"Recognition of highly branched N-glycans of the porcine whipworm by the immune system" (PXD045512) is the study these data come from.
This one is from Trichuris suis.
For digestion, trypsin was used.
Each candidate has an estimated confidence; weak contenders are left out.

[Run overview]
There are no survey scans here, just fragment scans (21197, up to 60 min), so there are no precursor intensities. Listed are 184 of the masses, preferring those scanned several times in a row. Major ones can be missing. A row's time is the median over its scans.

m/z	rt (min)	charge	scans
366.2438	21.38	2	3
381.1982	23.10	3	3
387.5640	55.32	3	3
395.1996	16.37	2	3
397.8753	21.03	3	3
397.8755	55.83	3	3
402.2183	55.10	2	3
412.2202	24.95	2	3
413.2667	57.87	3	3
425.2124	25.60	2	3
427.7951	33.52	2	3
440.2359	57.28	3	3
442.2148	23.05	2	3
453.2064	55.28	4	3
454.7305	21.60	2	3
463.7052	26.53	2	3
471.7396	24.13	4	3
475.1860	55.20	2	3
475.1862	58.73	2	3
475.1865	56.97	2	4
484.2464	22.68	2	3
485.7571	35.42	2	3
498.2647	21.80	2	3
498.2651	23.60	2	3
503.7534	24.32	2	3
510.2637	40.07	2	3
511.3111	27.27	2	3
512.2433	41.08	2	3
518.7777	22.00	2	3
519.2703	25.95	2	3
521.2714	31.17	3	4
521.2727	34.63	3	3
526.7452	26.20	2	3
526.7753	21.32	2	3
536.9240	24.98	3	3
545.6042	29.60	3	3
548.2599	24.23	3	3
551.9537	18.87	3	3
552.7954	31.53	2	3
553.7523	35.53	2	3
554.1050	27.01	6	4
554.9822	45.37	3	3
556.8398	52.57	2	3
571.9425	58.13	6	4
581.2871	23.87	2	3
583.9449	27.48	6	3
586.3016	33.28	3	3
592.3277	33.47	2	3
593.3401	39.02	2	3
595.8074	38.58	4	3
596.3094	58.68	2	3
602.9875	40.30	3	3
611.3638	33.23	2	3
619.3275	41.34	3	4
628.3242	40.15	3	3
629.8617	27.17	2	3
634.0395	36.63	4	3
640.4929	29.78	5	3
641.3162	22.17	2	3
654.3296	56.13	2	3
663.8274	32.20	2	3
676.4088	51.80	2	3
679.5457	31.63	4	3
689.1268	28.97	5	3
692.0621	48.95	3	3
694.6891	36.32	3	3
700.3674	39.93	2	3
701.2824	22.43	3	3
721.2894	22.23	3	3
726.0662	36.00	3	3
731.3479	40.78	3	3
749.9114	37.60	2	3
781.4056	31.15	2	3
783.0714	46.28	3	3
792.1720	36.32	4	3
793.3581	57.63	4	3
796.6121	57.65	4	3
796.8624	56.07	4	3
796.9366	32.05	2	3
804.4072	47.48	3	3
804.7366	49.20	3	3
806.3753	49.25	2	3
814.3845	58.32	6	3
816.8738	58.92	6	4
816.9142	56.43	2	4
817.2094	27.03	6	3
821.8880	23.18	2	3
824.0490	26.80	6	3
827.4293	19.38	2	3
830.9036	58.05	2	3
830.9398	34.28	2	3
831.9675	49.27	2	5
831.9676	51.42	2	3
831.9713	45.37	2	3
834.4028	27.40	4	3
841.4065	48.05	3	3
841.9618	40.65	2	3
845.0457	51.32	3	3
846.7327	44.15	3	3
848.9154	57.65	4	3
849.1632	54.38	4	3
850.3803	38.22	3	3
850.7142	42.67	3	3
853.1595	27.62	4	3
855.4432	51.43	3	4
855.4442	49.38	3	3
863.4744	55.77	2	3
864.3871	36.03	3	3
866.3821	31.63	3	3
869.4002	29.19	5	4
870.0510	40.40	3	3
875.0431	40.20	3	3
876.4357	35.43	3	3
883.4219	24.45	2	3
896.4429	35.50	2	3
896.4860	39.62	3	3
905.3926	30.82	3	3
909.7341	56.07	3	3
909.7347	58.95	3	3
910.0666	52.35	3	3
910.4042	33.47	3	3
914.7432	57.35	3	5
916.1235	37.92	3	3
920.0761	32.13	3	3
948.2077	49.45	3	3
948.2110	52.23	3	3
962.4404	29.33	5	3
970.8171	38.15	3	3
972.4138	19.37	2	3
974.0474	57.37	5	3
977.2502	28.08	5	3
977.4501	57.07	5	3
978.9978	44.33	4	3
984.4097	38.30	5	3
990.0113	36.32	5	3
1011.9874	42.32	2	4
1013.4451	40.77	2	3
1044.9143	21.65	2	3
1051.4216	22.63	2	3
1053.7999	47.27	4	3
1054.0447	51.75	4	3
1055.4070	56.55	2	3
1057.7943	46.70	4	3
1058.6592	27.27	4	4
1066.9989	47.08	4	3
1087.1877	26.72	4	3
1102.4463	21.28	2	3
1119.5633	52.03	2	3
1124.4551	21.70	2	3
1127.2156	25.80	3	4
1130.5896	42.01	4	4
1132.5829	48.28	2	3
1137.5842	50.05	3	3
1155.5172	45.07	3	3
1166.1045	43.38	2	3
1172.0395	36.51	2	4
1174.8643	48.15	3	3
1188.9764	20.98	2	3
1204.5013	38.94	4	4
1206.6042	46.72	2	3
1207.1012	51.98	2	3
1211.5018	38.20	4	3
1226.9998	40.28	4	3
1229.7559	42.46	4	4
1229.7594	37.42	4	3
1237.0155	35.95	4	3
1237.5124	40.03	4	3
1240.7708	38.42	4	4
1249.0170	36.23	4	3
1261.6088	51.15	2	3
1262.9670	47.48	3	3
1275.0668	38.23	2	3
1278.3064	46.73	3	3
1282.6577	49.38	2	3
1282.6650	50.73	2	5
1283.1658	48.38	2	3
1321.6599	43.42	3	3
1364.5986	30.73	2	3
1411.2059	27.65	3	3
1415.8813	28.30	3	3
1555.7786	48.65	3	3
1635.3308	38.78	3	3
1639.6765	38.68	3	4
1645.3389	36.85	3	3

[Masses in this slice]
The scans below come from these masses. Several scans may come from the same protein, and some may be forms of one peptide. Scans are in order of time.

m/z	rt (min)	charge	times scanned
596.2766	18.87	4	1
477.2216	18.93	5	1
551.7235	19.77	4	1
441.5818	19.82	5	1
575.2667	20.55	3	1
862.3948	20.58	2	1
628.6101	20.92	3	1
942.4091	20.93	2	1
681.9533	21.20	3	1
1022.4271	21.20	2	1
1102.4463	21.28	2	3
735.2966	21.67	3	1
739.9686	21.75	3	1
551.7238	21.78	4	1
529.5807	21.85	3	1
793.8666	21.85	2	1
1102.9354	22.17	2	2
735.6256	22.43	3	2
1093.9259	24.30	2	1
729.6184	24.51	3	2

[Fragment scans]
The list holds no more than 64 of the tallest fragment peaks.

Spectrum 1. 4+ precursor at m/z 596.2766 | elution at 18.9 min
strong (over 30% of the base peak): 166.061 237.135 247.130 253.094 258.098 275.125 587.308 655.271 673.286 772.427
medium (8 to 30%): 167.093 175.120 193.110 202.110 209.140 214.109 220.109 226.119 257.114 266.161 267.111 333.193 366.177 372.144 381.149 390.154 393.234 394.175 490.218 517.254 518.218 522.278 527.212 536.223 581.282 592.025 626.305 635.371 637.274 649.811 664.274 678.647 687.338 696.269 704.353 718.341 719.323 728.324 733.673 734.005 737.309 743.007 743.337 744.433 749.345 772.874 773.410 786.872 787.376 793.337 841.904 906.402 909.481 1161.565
Call: RVHELHHHDHHHHHGEGHH [confident]
Source protein: Uncharacterized protein (M514_10152, A0A085N0C9)
Fragment matches: 275.125: y2-H2O | 366.177: int. VHE | 381.149: int. HGEG | 390.154: int. HHD | 393.234: b3 | 517.254: int. HELH | 518.218: y5-H2O | 522.278: b4 | 527.212: int. HHHD | 536.223: y5 | 581.282: b9(2+) | 592.025: p-NH3(4+) | 635.371: b5 | 649.811: b10(2+) | 655.271: y6-H2O | 673.286: y6 | 718.341: b11(2+) | 737.309: y12(2+) | 743.007: b18(3+) | 743.337: b18(3+) M+1 | 772.427: b6 | 786.872: b12(2+) | 787.376: b12(2+) M+1 | 909.481: b7 | 1161.565: b9

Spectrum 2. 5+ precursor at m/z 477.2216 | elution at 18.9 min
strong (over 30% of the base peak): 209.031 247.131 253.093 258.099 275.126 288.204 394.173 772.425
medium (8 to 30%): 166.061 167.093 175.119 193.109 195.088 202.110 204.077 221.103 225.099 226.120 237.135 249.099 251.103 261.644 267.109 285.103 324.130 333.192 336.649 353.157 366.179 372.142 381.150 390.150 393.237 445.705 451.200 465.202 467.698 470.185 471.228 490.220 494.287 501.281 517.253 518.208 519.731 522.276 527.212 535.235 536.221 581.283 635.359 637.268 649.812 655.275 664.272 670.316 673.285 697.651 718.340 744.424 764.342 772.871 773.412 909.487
Same neutral mass as scan 1, in a different charge state and at about the same time. The peaks in common include scan 1's b5, b6, b7, b9(2+), b10(2+), b11(2+), y5 and y6.
Call: RVHELHHHDHHHHHGEGHH [confident]
Source protein: Uncharacterized protein (M514_10152, A0A085N0C9)
Fragment matches: 225.099: y6(3+) | 261.644: b4(2+) | 275.126: y2-H2O | 324.130: int. HGE | 366.179: int. VHE | 381.150: int. HGEG | 390.150: int. HHD | 393.237: b3 | 465.202: y8-H2O(2+) | 494.287: a4 | 517.253: int. HELH | 518.208: y5-H2O | 522.276: b4 | 527.212: int. HHHD | 536.221: y5 | 581.283: b9(2+) | 635.359: b5 | 649.812: b10(2+) | 655.275: y6-H2O | 673.285: y6 | 718.340: b11(2+) | 744.424: a6 | 772.425: b6 | 909.487: b7

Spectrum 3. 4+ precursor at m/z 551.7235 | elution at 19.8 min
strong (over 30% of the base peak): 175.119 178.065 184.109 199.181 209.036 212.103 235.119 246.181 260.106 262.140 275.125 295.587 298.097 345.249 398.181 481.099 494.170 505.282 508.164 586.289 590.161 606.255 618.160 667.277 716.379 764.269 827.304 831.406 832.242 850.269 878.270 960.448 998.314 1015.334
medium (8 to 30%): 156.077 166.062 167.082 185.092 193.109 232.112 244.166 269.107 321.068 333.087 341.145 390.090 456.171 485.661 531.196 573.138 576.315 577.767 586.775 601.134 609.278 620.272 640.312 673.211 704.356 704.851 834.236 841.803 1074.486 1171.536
Call: C(+57.02)C(+57.02)C(+57.02)HPYHPNEDGTAC(+57.02)VVK [confident]
Source protein: Uncharacterized protein (M514_10152, A0A085N0C9)
Fragment matches: 246.181: y2 | 321.068: b2 | 341.145: int. PNE | 345.249: y3 | 398.181: int. HPY | 456.171: int. PNED | 481.099: b3 | 505.282: y4 | 508.164: b7(2+) | 576.315: y5 | 586.775: y11-NH3(2+) | 590.161: a4 | 609.278: int. PYHPN | 618.160: b4 | 716.379: y7-H2O | 764.269: b12(2+) | 831.406: y8-H2O | 841.803: b14-NH3(2+) | 878.270: b6 | 960.448: y9-H2O | 1015.334: b7 | 1074.486: y10-H2O | 1171.536: y11-H2O

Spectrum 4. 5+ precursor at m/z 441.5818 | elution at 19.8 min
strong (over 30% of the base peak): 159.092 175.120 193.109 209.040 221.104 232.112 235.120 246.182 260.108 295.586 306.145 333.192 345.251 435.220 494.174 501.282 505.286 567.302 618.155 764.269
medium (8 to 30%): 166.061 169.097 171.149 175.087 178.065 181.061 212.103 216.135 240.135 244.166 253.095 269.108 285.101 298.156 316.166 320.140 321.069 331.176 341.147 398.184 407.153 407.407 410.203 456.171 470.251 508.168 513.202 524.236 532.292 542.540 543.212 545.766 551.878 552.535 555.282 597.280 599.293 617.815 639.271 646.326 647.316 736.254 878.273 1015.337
Same neutral mass as scan 3, at another charge and at about the same time. The peaks in common include that scan's b4, b6, b7, b7(2+), b12(2+), y2, y3 and y4.
Call: C(+57.02)C(+57.02)C(+57.02)HPYHPNEDGTAC(+57.02)VVK [fairly confident]
Source protein: Uncharacterized protein (M514_10152, A0A085N0C9)
Fragment matches: 246.182: y2 | 321.069: b2 | 345.251: y3 | 505.286: y4 | 508.168: b7(2+) | 618.155: b4 | 764.269: b12(2+) | 878.273: b6 | 1015.337: b7

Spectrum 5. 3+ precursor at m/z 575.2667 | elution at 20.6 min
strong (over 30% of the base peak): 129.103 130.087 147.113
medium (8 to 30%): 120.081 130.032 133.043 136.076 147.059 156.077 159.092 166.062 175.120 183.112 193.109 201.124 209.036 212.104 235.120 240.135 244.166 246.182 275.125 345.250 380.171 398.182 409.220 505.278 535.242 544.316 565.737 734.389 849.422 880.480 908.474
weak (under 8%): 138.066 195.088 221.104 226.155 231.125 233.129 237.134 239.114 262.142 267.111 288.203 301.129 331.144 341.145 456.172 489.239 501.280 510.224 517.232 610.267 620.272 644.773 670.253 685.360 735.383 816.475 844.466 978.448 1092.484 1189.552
Against scan 3, this peptide measures about 480.09 Da lighter. Shared peaks include that scan's y2, y3 and y4. Moved by the same mass: scan 3's b6 to 398.182 (b3 here), b7 to 535.242 (b4 here).
Call: HPYHPNEDGTAC(+57.02)VVK [confident]
Source protein: Uncharacterized protein (M514_10152, A0A085N0C9)
Fragment matches: 129.103: y1-H2O | 130.087: y1-NH3 | 133.043: Imm-C(cam) | 136.076: Imm-Y | 147.113: y1 | 235.120: b2 | 246.182: y2 | 331.144: int. AC(+57.02)V | 341.145: int. PNE | 345.250: y3 | 380.171: b3-H2O | 398.182: b3 | 456.172: int. PNED | 505.278: y4 | 517.232: b4-H2O | 535.242: b4 | 565.737: b10-H2O(2+) | 610.267: b11(2+) | 734.389: y7 | 849.422: y8 | 978.448: y9 | 1189.552: y11

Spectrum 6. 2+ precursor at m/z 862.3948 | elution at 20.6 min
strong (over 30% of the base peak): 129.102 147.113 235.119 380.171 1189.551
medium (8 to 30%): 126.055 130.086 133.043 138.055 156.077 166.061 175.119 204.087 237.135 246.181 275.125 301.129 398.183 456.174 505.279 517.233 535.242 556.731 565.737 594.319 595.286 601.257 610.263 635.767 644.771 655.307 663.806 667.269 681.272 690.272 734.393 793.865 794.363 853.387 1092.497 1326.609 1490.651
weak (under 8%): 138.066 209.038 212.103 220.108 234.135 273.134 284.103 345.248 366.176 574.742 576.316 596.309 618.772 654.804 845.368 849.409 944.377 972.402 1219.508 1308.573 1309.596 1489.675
The same neutral mass as scan 5, at another charge and at about the same time. The peaks in common include that scan's b11(2+), y1, y2, y3, y4, y7, y8 and y11.
Call: HPYHPNEDGTAC(+57.02)VVK [confident]
Source protein: Uncharacterized protein (M514_10152, A0A085N0C9)
Fragment matches: 129.102: y1-H2O | 130.086: y1-NH3 | 133.043: Imm-C(cam) | 147.113: y1 | 212.103: int. PN | 235.119: b2 | 246.181: y2 | 273.134: int. YH-CO | 301.129: int. YH | 345.248: y3 | 380.171: b3-H2O | 398.183: b3 | 456.174: int. PNED | 505.279: y4 | 517.233: b4-H2O | 535.242: b4 | 565.737: b10-H2O(2+) | 574.742: b10(2+) | 576.316: y5 | 595.286: y11(2+) | 601.257: b11-H2O(2+) | 610.263: b11(2+) | 654.804: y12-H2O(2+) | 655.307: y12-H2O(2+) M+1 | 663.806: y12(2+) | 681.272: b12-H2O(2+) | 690.272: b12(2+) | 734.393: y7 | 793.865: y14(2+) | 794.363: y14(2+) M+1 | 849.409: y8 | 853.387: p-H2O(2+) | 972.402: b8-H2O | 1092.497: y10 | 1189.551: y11 | 1219.508: b11 | 1309.596: y12-NH3 | 1326.609: y12 | 1489.675: y13

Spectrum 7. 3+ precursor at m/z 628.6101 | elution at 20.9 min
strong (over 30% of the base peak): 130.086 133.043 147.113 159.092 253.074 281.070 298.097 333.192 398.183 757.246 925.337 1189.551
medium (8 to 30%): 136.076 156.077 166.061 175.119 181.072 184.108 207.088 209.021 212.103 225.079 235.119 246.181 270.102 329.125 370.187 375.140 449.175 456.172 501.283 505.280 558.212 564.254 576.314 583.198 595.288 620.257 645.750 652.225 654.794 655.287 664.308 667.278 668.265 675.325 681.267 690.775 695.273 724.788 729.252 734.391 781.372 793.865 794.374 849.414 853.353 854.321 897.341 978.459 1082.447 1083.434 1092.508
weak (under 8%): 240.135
Against scan 5, the neutral mass is about 160.03 Da heavier. The peaks in common include that scan's y1, y2, y4, y7, y8, y9 and y11. Moved by the same mass: scan 5's b3 to 558.212 (b4 here), b4 to 695.273 (b5 here).
Call: C(+57.02)HPYHPNEDGTAC(+57.02)VVK [confident]
Source protein: Uncharacterized protein (M514_10152, A0A085N0C9)
Fragment matches: 130.086: y1-NH3 | 133.043: a1 | 136.076: Imm-Y | 147.113: y1 | 184.108: int. PN-CO | 212.103: int. PN | 235.119: int. HP | 246.181: y2 | 270.102: a2 | 298.097: b2 | 398.183: int. HPY | 456.172: int. PNED | 505.280: y4 | 558.212: b4 | 576.314: y5 | 595.288: y11(2+) | 645.750: b11-H2O(2+) | 667.278: a5 | 681.267: b12-H2O(2+) | 695.273: b5 | 734.391: y7 | 793.865: y14(2+) | 849.414: y8 | 978.459: y9 | 1092.508: y10 | 1189.551: y11

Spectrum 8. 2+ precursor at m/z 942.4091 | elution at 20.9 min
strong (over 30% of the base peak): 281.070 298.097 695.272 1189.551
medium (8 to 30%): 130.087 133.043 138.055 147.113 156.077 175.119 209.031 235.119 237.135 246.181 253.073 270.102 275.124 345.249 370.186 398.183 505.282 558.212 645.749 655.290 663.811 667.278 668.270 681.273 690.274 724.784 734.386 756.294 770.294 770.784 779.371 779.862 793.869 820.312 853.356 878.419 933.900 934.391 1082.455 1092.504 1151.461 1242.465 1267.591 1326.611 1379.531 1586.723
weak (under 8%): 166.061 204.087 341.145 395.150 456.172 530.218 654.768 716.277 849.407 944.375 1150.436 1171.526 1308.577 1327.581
The same neutral mass as scan 7, in a different charge state and at about the same time. Recurring here: that scan's y1, y2, y4, y7, y8, y10, y11 and y14(2+).
Call: C(+57.02)HPYHPNEDGTAC(+57.02)VVK [confident]
Source protein: Uncharacterized protein (M514_10152, A0A085N0C9)
Fragment matches: 130.087: y1-NH3 | 133.043: a1 | 147.113: y1 | 235.119: int. HP | 246.181: y2 | 270.102: a2 | 298.097: b2 | 341.145: int. PNE | 345.249: y3 | 395.150: b3 | 398.183: int. HPY | 456.172: int. PNED | 505.282: y4 | 530.218: a4 | 558.212: b4 | 645.749: b11-H2O(2+) | 655.290: y12-NH3(2+) | 663.811: y12(2+) | 667.278: a5 | 681.273: b12-H2O(2+) | 690.274: b12(2+) | 695.272: b5 | 734.386: y7 | 770.294: b13(2+) | 793.869: y14(2+) | 849.407: y8 | 933.900: p-NH3(2+) | 1092.504: y10 | 1150.436: b9 | 1189.551: y11 | 1326.611: y12 | 1379.531: b12 | 1586.723: y14

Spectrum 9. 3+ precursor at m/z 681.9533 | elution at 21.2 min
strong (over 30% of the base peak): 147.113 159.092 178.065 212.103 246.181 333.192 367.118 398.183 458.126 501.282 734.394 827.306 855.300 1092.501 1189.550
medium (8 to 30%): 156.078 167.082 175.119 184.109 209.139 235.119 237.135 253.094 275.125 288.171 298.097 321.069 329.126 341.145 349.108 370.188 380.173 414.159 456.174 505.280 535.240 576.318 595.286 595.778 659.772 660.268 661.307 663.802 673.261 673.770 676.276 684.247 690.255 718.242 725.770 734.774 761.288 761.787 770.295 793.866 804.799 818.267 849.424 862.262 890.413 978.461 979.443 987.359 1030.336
Against scan 3, this peptide measures about 160.03 Da lighter. Recurring here: that scan's b2, y2, y4 and y5. Shifted by that mass, divided by the ion's charge: that scan's b4 to 458.126 (b3 here), b6 to 718.242 (b5 here), b7 to 855.300 (b6 here), b12(2+) to 684.247 (b11(2+) here).
Call: C(+57.02)C(+57.02)HPYHPNEDGTAC(+57.02)VVK [confident]
Source protein: Uncharacterized protein (M514_10152, A0A085N0C9)
Fragment matches: 147.113: y1 | 184.109: int. PN-CO | 212.103: int. PN | 235.119: int. HP | 246.181: y2 | 298.097: int. C(+57.02)H | 321.069: b2 | 341.145: int. PNE | 398.183: int. HPY | 456.174: int. PNED | 458.126: b3 | 505.280: y4 | 535.240: int. HPYH | 576.318: y5 | 595.286: y11(2+) | 663.802: y12(2+) | 676.276: p-NH3(3+) | 684.247: b11(2+) | 718.242: b5 | 725.770: b12-H2O(2+) | 734.394: y7 | 734.774: b12(2+) | 761.288: b13-H2O(2+) | 761.787: b13-NH3(2+) | 770.295: b13(2+) | 793.866: y14(2+) | 827.306: a6 | 849.424: y8 | 855.300: b6 | 978.461: y9 | 1092.501: y10 | 1189.550: y11

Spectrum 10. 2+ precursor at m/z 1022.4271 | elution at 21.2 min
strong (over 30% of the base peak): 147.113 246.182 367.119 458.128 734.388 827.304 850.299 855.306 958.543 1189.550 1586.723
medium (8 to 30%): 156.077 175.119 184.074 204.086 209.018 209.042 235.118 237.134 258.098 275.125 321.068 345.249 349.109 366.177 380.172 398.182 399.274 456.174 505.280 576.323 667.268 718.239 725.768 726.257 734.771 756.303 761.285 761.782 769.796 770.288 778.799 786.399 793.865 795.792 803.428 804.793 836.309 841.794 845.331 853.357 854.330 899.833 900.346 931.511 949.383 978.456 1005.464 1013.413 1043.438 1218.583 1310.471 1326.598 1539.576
The same neutral mass as scan 9, in a different charge state and at about the same time. The peaks in common include scan 9's y1, y2, y4, y5, y7, y9, y11 and y14(2+).
Call: C(+57.02)C(+57.02)HPYHPNEDGTAC(+57.02)VVK [confident]
Source protein: Uncharacterized protein (M514_10152, A0A085N0C9)
Fragment matches: 147.113: y1 | 235.118: int. HP | 246.182: y2 | 321.068: b2 | 345.249: y3 | 398.182: int. HPY | 456.174: int. PNED | 458.128: b3 | 505.280: y4 | 576.323: y5 | 718.239: b5 | 725.768: b12-H2O(2+) | 726.257: b12-NH3(2+) | 734.388: y7 | 734.771: b12(2+) | 761.285: b13-H2O(2+) | 761.782: b13-NH3(2+) | 770.288: b13(2+) | 793.865: y14(2+) | 827.304: a6 | 841.794: b14-NH3(2+) | 850.299: b14(2+) | 855.306: b6 | 899.833: b15(2+) | 949.383: b16(2+) | 978.456: y9 | 1013.413: p-H2O(2+) | 1189.550: y11 | 1310.471: b10 | 1326.598: y12 | 1539.576: b13 | 1586.723: y14

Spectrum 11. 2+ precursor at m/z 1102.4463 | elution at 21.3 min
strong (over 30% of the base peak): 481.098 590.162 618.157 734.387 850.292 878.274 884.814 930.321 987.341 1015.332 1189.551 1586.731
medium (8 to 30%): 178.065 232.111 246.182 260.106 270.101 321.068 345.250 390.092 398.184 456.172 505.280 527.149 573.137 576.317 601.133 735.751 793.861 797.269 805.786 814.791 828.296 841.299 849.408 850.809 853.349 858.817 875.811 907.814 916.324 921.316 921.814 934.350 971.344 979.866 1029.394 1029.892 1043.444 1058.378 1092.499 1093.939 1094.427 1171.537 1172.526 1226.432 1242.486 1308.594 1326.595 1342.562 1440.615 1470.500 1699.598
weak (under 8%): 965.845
The same neutral mass as scan 4, at another charge. Recurring here: scan 4's b2, b4, b6, b7, y2, y3 and y4.
Call: C(+57.02)C(+57.02)C(+57.02)HPYHPNEDGTAC(+57.02)VVK [confident]
Source protein: Uncharacterized protein (M514_10152, A0A085N0C9)
Fragment matches: 232.111: int. C(+57.02)V-CO | 246.182: y2 | 260.106: int. C(+57.02)V | 321.068: b2 | 345.250: y3 | 398.184: int. HPY | 456.172: int. PNED | 481.098: b3 | 505.280: y4 | 576.317: y5 | 590.162: a4 | 618.157: b4 | 734.387: y7 | 735.751: b11(2+) | 793.861: y14(2+) | 805.786: b13-H2O(2+) | 814.791: b13(2+) | 841.299: b14-H2O(2+) | 849.408: y8 | 878.274: b6 | 921.316: b15-H2O(2+) | 921.814: b15-NH3(2+) | 930.321: b15(2+) | 971.344: b16-NH3(2+) | 979.866: b16(2+) | 987.341: a7 | 1015.332: b7 | 1029.394: b17(2+) | 1029.892: b17(2+) M+1 | 1092.499: y10 | 1093.939: p-NH3(2+) | 1171.537: y11-H2O | 1172.526: y11-NH3 | 1189.551: y11 | 1226.432: b9 | 1308.594: y12-H2O | 1326.595: y12 | 1470.500: b11 | 1586.731: y14 | 1699.598: b14

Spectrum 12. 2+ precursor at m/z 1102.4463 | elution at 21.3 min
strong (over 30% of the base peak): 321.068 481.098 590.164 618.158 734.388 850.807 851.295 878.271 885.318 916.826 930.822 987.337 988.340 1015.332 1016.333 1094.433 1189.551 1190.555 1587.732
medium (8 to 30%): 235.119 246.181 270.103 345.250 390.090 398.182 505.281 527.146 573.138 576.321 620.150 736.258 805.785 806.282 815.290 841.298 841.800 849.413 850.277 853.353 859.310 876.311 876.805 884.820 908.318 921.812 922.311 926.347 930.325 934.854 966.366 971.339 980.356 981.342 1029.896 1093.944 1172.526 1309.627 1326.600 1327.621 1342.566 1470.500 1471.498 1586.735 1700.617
The same precursor as scan 11 and at about the same time. Recurring here: that scan's y3, y4, y5, y7, y8, y11, y12 and y14.
Call: C(+57.02)C(+57.02)C(+57.02)HPYHPNEDGTAC(+57.02)VVK [confident]
Source protein: Uncharacterized protein (M514_10152, A0A085N0C9)
Fragment matches: 246.181: y2 | 321.068: b2 | 345.250: y3 | 398.182: int. HPY | 481.098: b3 | 505.281: y4 | 576.321: y5 | 590.164: a4 | 618.158: b4 | 734.388: y7 | 805.785: b13-H2O(2+) | 806.282: b13-NH3(2+) | 841.298: b14-H2O(2+) | 841.800: b14-NH3(2+) | 849.413: y8 | 850.277: a6 | 878.271: b6 | 921.812: b15-NH3(2+) | 922.311: b15-NH3(2+) M+1 | 930.325: b15(2+) | 971.339: b16-NH3(2+) | 987.337: a7 | 988.340: a7 M+1 | 1015.332: b7 | 1016.333: b7 M+1 | 1172.526: y11-NH3 | 1189.551: y11 | 1190.555: y11 M+1 | 1326.600: y12 | 1470.500: b11 | 1586.735: y14

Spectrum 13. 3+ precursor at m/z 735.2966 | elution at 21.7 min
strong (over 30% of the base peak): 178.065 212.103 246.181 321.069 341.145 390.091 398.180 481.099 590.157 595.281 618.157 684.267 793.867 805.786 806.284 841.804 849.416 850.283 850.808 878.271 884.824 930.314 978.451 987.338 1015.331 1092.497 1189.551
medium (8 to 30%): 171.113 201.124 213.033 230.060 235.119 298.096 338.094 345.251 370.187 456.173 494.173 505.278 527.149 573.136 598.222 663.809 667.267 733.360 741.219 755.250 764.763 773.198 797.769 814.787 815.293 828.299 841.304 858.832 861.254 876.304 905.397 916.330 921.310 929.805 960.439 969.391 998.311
Same neutral mass as scan 3, at another charge, but 2 min later. The peaks in common include scan 3's b2, b3, b4, b6, b7, y2, y3 and y4.
Call: C(+57.02)C(+57.02)C(+57.02)HPYHPNEDGTAC(+57.02)VVK [confident]
Source protein: Uncharacterized protein (M514_10152, A0A085N0C9)
Fragment matches: 212.103: int. PN | 235.119: int. HP | 246.181: y2 | 298.096: int. C(+57.02)H | 321.069: b2 | 341.145: int. PNE | 345.251: y3 | 398.180: int. HPY | 456.173: int. PNED | 481.099: b3 | 505.278: y4 | 595.281: y11(2+) | 618.157: b4 | 663.809: y12(2+) | 793.867: y14(2+) | 805.786: b13-H2O(2+) | 806.284: b13-H2O(2+) M+1 | 814.787: b13(2+) | 815.293: b13(2+) M+1 | 841.304: b14-H2O(2+) | 841.804: b14-H2O(2+) M+1 | 849.416: y8 | 850.283: a6 | 878.271: b6 | 921.310: b15-H2O(2+) | 930.314: b15(2+) | 960.439: y9-H2O | 978.451: y9 | 987.338: a7 | 1015.331: b7 | 1092.497: y10 | 1189.551: y11

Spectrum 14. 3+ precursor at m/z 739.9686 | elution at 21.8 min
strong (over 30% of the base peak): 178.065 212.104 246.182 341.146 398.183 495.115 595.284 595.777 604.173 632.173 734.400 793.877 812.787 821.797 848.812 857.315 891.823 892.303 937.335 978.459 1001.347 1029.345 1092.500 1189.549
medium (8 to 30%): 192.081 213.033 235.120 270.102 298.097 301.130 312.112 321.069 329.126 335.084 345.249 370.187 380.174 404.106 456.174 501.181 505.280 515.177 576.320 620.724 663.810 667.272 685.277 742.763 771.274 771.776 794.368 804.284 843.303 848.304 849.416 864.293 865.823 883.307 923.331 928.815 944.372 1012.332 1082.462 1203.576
Relative to scan 11, this peptide measures about 14.01 Da heavier. Recurring here: scan 11's y3, y4, y5, y7, y8, y10, y11 and y14(2+). Moved by the same mass, divided by the ion's charge: that scan's b3 to 495.115, b4 to 632.173, b7 to 1029.345, b11(2+) to 742.763, b13(2+) to 821.797.
Call: C(+57.02)C(+57.02)C(+71.04)HPYHPNEDGTAC(+57.02)VVK [fairly confident]
Source protein: Uncharacterized protein (M514_10152, A0A085N0C9)
Fragment matches: 212.104: int. PN | 235.120: int. HP | 246.182: y2 | 301.130: int. YH | 312.112: int. C(+71.04)H | 321.069: b2 | 335.084: int. C(+57.02)C(+71.04) | 341.146: int. PNE | 345.249: y3 | 398.183: int. HPY | 456.174: int. PNED | 495.115: b3 | 505.280: y4 | 515.177: b7(2+) | 576.320: y5 | 595.284: y11(2+) | 620.724: b9(2+) | 632.173: b4 | 663.810: y12(2+) | 734.400: y7 | 742.763: b11(2+) | 771.274: b12(2+) | 771.776: b12(2+) M+1 | 793.877: y14(2+) | 812.787: b13-H2O(2+) | 821.797: b13(2+) | 848.304: b14-H2O(2+) | 848.812: b14-NH3(2+) | 849.416: y8 | 857.315: b14(2+) | 864.293: a6 | 892.303: b6 | 928.815: b15-NH3(2+) | 937.335: b15(2+) | 978.459: y9 | 1029.345: b7 | 1092.500: y10 | 1189.549: y11

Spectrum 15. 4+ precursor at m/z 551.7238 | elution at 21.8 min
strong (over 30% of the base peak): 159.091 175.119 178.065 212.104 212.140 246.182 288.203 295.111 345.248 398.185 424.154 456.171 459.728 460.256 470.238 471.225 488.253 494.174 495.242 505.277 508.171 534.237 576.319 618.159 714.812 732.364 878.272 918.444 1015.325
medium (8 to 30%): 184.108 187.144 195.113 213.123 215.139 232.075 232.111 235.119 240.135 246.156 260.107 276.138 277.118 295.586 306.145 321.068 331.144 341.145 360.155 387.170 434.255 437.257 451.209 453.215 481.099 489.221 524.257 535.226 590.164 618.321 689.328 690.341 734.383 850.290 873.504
Same precursor as scan 3, but 2 min later. The peaks in common include that scan's b4, b6, b7, b7(2+), y2, y3, y4 and y5.
Call: C(+57.02)C(+57.02)C(+57.02)HPYHPNEDGTAC(+57.02)VVK [confident]
Source protein: Uncharacterized protein (M514_10152, A0A085N0C9)
Fragment matches: 246.182: y2 | 321.068: b2 | 331.144: int. AC(+57.02)V | 341.145: int. PNE | 345.248: y3 | 398.185: int. HPY | 456.171: int. PNED | 481.099: b3 | 488.253: y4-NH3 | 505.277: y4 | 508.171: b7(2+) | 576.319: y5 | 590.164: a4 | 618.159: b4 | 734.383: y7 | 850.290: b14(2+) | 878.272: b6 | 1015.325: b7

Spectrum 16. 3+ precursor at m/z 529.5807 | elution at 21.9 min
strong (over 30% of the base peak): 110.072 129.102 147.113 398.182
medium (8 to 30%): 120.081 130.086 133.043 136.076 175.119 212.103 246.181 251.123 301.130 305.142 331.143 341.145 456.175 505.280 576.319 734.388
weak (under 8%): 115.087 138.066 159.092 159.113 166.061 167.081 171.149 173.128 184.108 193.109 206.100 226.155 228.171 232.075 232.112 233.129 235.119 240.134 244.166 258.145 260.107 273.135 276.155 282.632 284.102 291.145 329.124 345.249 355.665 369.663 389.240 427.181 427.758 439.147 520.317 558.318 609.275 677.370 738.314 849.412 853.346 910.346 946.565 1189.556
Relative to scan 6, the neutral mass is about 137.05 Da lighter. Recurring here: that scan's y1, y2, y3, y4, y5, y7, y8 and y11. Moved by the same mass: that scan's b4 to 398.182 (b3 here).
Call: PYHPNEDGTAC(+57.02)VVK [confident]
Source protein: Uncharacterized protein (M514_10152, A0A085N0C9)
Fragment matches: 110.072: Imm-H | 129.102: y1-H2O | 130.086: y1-NH3 | 133.043: Imm-C(cam) | 136.076: Imm-Y | 147.113: y1 | 173.128: y3(2+) | 184.108: int. PN-CO | 212.103: int. PN | 228.171: y2-H2O | 232.075: int. AC(+57.02) | 232.112: int. C(+57.02)V-CO | 233.129: a2 | 235.119: int. HP | 246.181: y2 | 260.107: int. C(+57.02)V | 273.135: int. YH-CO | 301.130: int. YH | 305.142: b5(2+) | 331.143: int. AC(+57.02)V | 341.145: int. PNE | 345.249: y3 | 369.663: b6(2+) | 398.182: b3 | 427.181: b7(2+) | 456.175: int. PNED | 505.280: y4 | 576.319: y5 | 609.275: b5 | 677.370: y6 | 734.388: y7 | 738.314: b6 | 849.412: y8 | 853.346: b7 | 1189.556: y11

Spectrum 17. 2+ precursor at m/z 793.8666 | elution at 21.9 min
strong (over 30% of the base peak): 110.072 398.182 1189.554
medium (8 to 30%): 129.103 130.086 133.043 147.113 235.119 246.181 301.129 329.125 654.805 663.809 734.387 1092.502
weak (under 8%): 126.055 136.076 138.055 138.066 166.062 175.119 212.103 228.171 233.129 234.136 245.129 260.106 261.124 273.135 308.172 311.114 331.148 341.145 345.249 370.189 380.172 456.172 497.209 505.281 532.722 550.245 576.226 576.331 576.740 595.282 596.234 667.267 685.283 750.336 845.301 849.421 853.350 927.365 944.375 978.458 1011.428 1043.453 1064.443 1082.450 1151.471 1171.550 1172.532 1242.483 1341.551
The same neutral mass as scan 16, in a different charge state and at about the same time. Recurring here: that scan's b7, y1, y2, y3, y4, y7, y8 and y11.
Call: PYHPNEDGTAC(+57.02)VVK [confident]
Source protein: Uncharacterized protein (M514_10152, A0A085N0C9)
Fragment matches: 110.072: Imm-H | 129.103: y1-H2O | 130.086: y1-NH3 | 133.043: Imm-C(cam) | 136.076: Imm-Y | 147.113: y1 | 212.103: int. PN | 228.171: y2-H2O | 233.129: a2 | 235.119: int. HP | 246.181: y2 | 260.106: int. C(+57.02)V | 261.124: b2 | 273.135: int. YH-CO | 301.129: int. YH | 341.145: int. PNE | 345.249: y3 | 370.189: a3 | 380.172: b3-H2O | 398.182: b3 | 456.172: int. PNED | 497.209: b9-H2O(2+) | 505.281: y4 | 532.722: b10-H2O(2+) | 595.282: y11(2+) | 654.805: y12-H2O(2+) | 663.809: y12(2+) | 734.387: y7 | 849.421: y8 | 853.350: b7 | 978.458: y9 | 1064.443: b10-H2O | 1082.450: b10 | 1092.502: y10 | 1171.550: y11-H2O | 1172.532: y11-NH3 | 1189.554: y11 | 1242.483: b11 | 1341.551: b12

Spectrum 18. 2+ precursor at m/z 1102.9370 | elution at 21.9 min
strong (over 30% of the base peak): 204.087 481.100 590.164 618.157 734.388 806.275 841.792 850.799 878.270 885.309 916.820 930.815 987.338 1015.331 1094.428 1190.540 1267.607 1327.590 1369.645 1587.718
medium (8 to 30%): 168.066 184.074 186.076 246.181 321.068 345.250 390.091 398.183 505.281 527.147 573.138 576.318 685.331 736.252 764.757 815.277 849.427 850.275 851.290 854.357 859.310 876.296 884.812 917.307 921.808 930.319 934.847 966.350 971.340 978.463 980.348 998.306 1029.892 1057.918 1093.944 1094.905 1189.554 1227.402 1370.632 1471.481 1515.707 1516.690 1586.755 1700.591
Compared with scan 11, the neutral mass is about 0.98 Da heavier. Shared peaks include scan 11's b4, b6, b7, y2, y3, y4, y5 and y7. Moved by the same mass, divided by the ion's charge: scan 11's b9 to 1227.402, b11 to 1471.481, b11(2+) to 736.252, b13(2+) to 815.277, b14 to 1700.591.
Call: C(+57.02)C(+57.02)C(+57.02)HPYHPN(+0.98)EDGTAC(+57.02)VVK [confident]
Source protein: Uncharacterized protein (M514_10152, A0A085N0C9)
Fragment matches: 246.181: y2 | 321.068: b2 | 345.250: y3 | 398.183: int. HPY | 481.100: b3 | 505.281: y4 | 576.318: y5 | 590.164: a4 | 618.157: b4 | 734.388: y7 | 736.252: b11(2+) | 764.757: b12(2+) | 806.275: b13-H2O(2+) | 815.277: b13(2+) | 841.792: b14-H2O(2+) | 850.275: a6 | 850.799: b14(2+) | 878.270: b6 | 921.808: b15-H2O(2+) | 930.815: b15(2+) | 971.340: b16-H2O(2+) | 978.463: y9 | 980.348: b16(2+) | 987.338: a7 | 1015.331: b7 | 1029.892: b17(2+) | 1094.428: p-NH3(2+) | 1190.540: y11 | 1227.402: b9 | 1327.590: y12 | 1471.481: b11 | 1587.718: y14 | 1700.591: b14

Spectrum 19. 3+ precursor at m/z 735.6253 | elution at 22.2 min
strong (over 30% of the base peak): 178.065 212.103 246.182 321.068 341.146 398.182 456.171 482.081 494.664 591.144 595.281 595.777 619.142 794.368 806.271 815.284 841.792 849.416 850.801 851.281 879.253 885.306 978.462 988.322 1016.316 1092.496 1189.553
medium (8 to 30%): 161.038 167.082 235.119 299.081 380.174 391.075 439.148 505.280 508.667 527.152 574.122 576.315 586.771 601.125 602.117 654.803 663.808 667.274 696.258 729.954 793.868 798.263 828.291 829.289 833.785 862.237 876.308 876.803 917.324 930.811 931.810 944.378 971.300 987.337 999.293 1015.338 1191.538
Same neutral mass and time as scan 18, whose b7, b13(2+), b14(2+), b15(2+), y2, y4, y5 and y9 are here too. So this is probably the same peptide, although on its own this scan gives no match.
Call: unknown

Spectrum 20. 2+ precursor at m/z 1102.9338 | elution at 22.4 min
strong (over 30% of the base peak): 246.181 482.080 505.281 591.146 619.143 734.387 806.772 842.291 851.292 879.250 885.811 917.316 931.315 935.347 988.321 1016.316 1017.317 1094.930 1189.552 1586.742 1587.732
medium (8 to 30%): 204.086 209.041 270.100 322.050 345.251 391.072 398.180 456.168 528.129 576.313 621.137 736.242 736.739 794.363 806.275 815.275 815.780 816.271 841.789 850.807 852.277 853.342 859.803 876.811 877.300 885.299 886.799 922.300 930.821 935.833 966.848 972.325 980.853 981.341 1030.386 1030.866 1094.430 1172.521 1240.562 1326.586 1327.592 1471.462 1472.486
Same neutral mass and time as scan 18, whose b15(2+), y2, y3, y4, y5, y7, y12 and y14 are here too. So this is probably the same peptide, although on its own this scan gives no match.
Call: unknown

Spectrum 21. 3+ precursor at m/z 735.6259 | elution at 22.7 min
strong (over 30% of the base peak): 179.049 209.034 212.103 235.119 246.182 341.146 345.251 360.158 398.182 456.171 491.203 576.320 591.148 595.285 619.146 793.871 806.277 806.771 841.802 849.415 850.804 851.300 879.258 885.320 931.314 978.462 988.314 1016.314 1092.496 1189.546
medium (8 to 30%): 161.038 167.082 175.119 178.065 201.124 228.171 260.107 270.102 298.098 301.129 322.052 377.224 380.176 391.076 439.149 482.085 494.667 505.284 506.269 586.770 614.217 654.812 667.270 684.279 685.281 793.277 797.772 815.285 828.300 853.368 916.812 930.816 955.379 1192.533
Call: unassigned

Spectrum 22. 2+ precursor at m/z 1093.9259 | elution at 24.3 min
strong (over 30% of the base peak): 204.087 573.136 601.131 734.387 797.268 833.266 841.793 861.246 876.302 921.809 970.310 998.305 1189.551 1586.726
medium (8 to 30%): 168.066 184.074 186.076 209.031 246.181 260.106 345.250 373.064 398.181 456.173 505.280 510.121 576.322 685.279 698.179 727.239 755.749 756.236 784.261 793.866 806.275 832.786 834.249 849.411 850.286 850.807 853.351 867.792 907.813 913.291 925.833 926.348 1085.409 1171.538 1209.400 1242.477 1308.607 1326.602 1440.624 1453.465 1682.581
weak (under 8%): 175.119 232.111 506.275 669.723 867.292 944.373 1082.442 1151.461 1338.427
Relative to scan 3, the neutral mass is about 17.03 Da lighter. Recurring here: scan 3's y2, y3, y4 and y5. Moved by the same mass, divided by the ion's charge: that scan's b4 to 601.131, b6 to 861.246, b7 to 998.305, b12(2+) to 755.749.
Call: C(+39.99)C(+57.02)C(+57.02)HPYHPNEDGTAC(+57.02)VVK [leaning]
Source protein: Uncharacterized protein (M514_10152, A0A085N0C9), if the peptide is right
Fragment matches: 232.111: int. C(+57.02)V-CO | 246.181: y2 | 260.106: int. C(+57.02)V | 345.250: y3 | 398.181: int. HPY | 456.173: int. PNED | 505.280: y4 | 573.136: a4 | 576.322: y5 | 601.131: b4 | 669.723: b10(2+) | 698.179: b5 | 727.239: b11(2+) | 734.387: y7 | 755.749: b12(2+) | 793.866: y14(2+) | 797.268: b13-H2O(2+) | 806.275: b13(2+) | 832.786: b14-H2O(2+) | 841.793: b14(2+) | 849.411: y8 | 861.246: b6 | 913.291: b15-NH3(2+) | 921.809: b15(2+) | 970.310: a7 | 998.305: b7 | 1085.409: p-NH3(2+) | 1171.538: y11-H2O | 1189.551: y11 | 1209.400: b9 | 1308.607: y12-H2O | 1326.602: y12 | 1453.465: b11 | 1586.726: y14 | 1682.581: b14

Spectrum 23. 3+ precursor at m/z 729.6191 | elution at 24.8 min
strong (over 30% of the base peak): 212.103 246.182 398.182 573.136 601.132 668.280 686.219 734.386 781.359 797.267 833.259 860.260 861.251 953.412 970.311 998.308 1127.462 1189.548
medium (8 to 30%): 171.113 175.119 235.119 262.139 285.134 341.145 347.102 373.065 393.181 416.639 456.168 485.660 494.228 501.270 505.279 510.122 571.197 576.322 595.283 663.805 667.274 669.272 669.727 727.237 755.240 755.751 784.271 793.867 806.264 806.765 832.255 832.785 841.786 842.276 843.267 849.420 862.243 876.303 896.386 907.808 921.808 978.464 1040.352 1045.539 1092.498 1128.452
Compared with scan 3, the neutral mass is about 17.03 Da lighter. Recurring here: that scan's y2, y4 and y5. Shifted by that mass, divided by the ion's charge: that scan's b4 to 601.132, b6 to 861.251, b7 to 998.308, b12(2+) to 755.751.
Call: C(+39.99)C(+57.02)C(+57.02)HPYHPNEDGTAC(+57.02)VVK [leaning]
Source protein: Uncharacterized protein (M514_10152, A0A085N0C9), if the peptide is right
Fragment matches: 212.103: int. PN | 235.119: int. HP | 246.182: y2 | 341.145: int. PNE | 398.182: int. HPY | 505.279: y4 | 573.136: a4 | 576.322: y5 | 595.283: y11(2+) | 601.132: b4 | 663.805: y12(2+) | 669.727: b10(2+) | 727.237: b11(2+) | 734.386: y7 | 755.751: b12(2+) | 793.867: y14(2+) | 797.267: b13-H2O(2+) | 806.264: b13(2+) | 806.765: b13(2+) M+1 | 832.785: b14-H2O(2+) | 833.259: a6 | 841.786: b14(2+) | 849.420: y8 | 861.251: b6 | 921.808: b15(2+) | 970.311: a7 | 978.464: y9 | 998.308: b7 | 1092.498: y10 | 1189.548: y11

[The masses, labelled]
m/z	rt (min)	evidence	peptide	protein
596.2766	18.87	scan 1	RVHELHHHDHHHHHGEGHH	Uncharacterized protein (A0A085N0C9)
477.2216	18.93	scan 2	RVHELHHHDHHHHHGEGHH	Uncharacterized protein (A0A085N0C9)
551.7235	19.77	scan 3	C(+57.02)C(+57.02)C(+57.02)HPYHPNEDGTAC(+57.02)VVK	Uncharacterized protein (A0A085N0C9)
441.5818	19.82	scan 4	C(+57.02)C(+57.02)C(+57.02)HPYHPNEDGTAC(+57.02)VVK	Uncharacterized protein (A0A085N0C9)
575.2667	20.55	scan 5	HPYHPNEDGTAC(+57.02)VVK	Uncharacterized protein (A0A085N0C9)
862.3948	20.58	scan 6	HPYHPNEDGTAC(+57.02)VVK	Uncharacterized protein (A0A085N0C9)
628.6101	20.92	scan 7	C(+57.02)HPYHPNEDGTAC(+57.02)VVK	Uncharacterized protein (A0A085N0C9)
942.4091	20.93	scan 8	C(+57.02)HPYHPNEDGTAC(+57.02)VVK	Uncharacterized protein (A0A085N0C9)
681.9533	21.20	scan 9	C(+57.02)C(+57.02)HPYHPNEDGTAC(+57.02)VVK	Uncharacterized protein (A0A085N0C9)
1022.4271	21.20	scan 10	C(+57.02)C(+57.02)HPYHPNEDGTAC(+57.02)VVK	Uncharacterized protein (A0A085N0C9)
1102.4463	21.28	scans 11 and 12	C(+57.02)C(+57.02)C(+57.02)HPYHPNEDGTAC(+57.02)VVK	Uncharacterized protein (A0A085N0C9)
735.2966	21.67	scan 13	C(+57.02)C(+57.02)C(+57.02)HPYHPNEDGTAC(+57.02)VVK	Uncharacterized protein (A0A085N0C9)
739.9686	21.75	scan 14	C(+57.02)C(+57.02)C(+71.04)HPYHPNEDGTAC(+57.02)VVK	Uncharacterized protein (A0A085N0C9)
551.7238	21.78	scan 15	C(+57.02)C(+57.02)C(+57.02)HPYHPNEDGTAC(+57.02)VVK	Uncharacterized protein (A0A085N0C9)
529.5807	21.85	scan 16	PYHPNEDGTAC(+57.02)VVK	Uncharacterized protein (A0A085N0C9)
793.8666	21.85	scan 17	PYHPNEDGTAC(+57.02)VVK	Uncharacterized protein (A0A085N0C9)
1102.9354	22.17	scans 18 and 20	C(+57.02)C(+57.02)C(+57.02)HPYHPN(+0.98)EDGTAC(+57.02)VVK	Uncharacterized protein (A0A085N0C9)
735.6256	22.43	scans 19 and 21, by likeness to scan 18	C(+57.02)C(+57.02)C(+57.02)HPYHPN(+0.98)EDGTAC(+57.02)VVK	Uncharacterized protein (A0A085N0C9)
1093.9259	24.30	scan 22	C(+39.99)C(+57.02)C(+57.02)HPYHPNEDGTAC(+57.02)VVK (uncertain)	Uncharacterized protein (A0A085N0C9), if the peptide is right
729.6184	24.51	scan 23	C(+39.99)C(+57.02)C(+57.02)HPYHPNEDGTAC(+57.02)VVK (uncertain)	Uncharacterized protein (A0A085N0C9), if the peptide is right

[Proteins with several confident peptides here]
- Scans 1, 2, 3, 4, 5, 6, 7, 8, 9, 10, 11, 12, 13, 14, 15, 16, 17 and 18: 6 peptides of Uncharacterized protein (M514_10152, A0A085N0C9). These scans cover residues 347-364 and 369-387 of its 408 residues. Scans 22 and 23 may belong here too.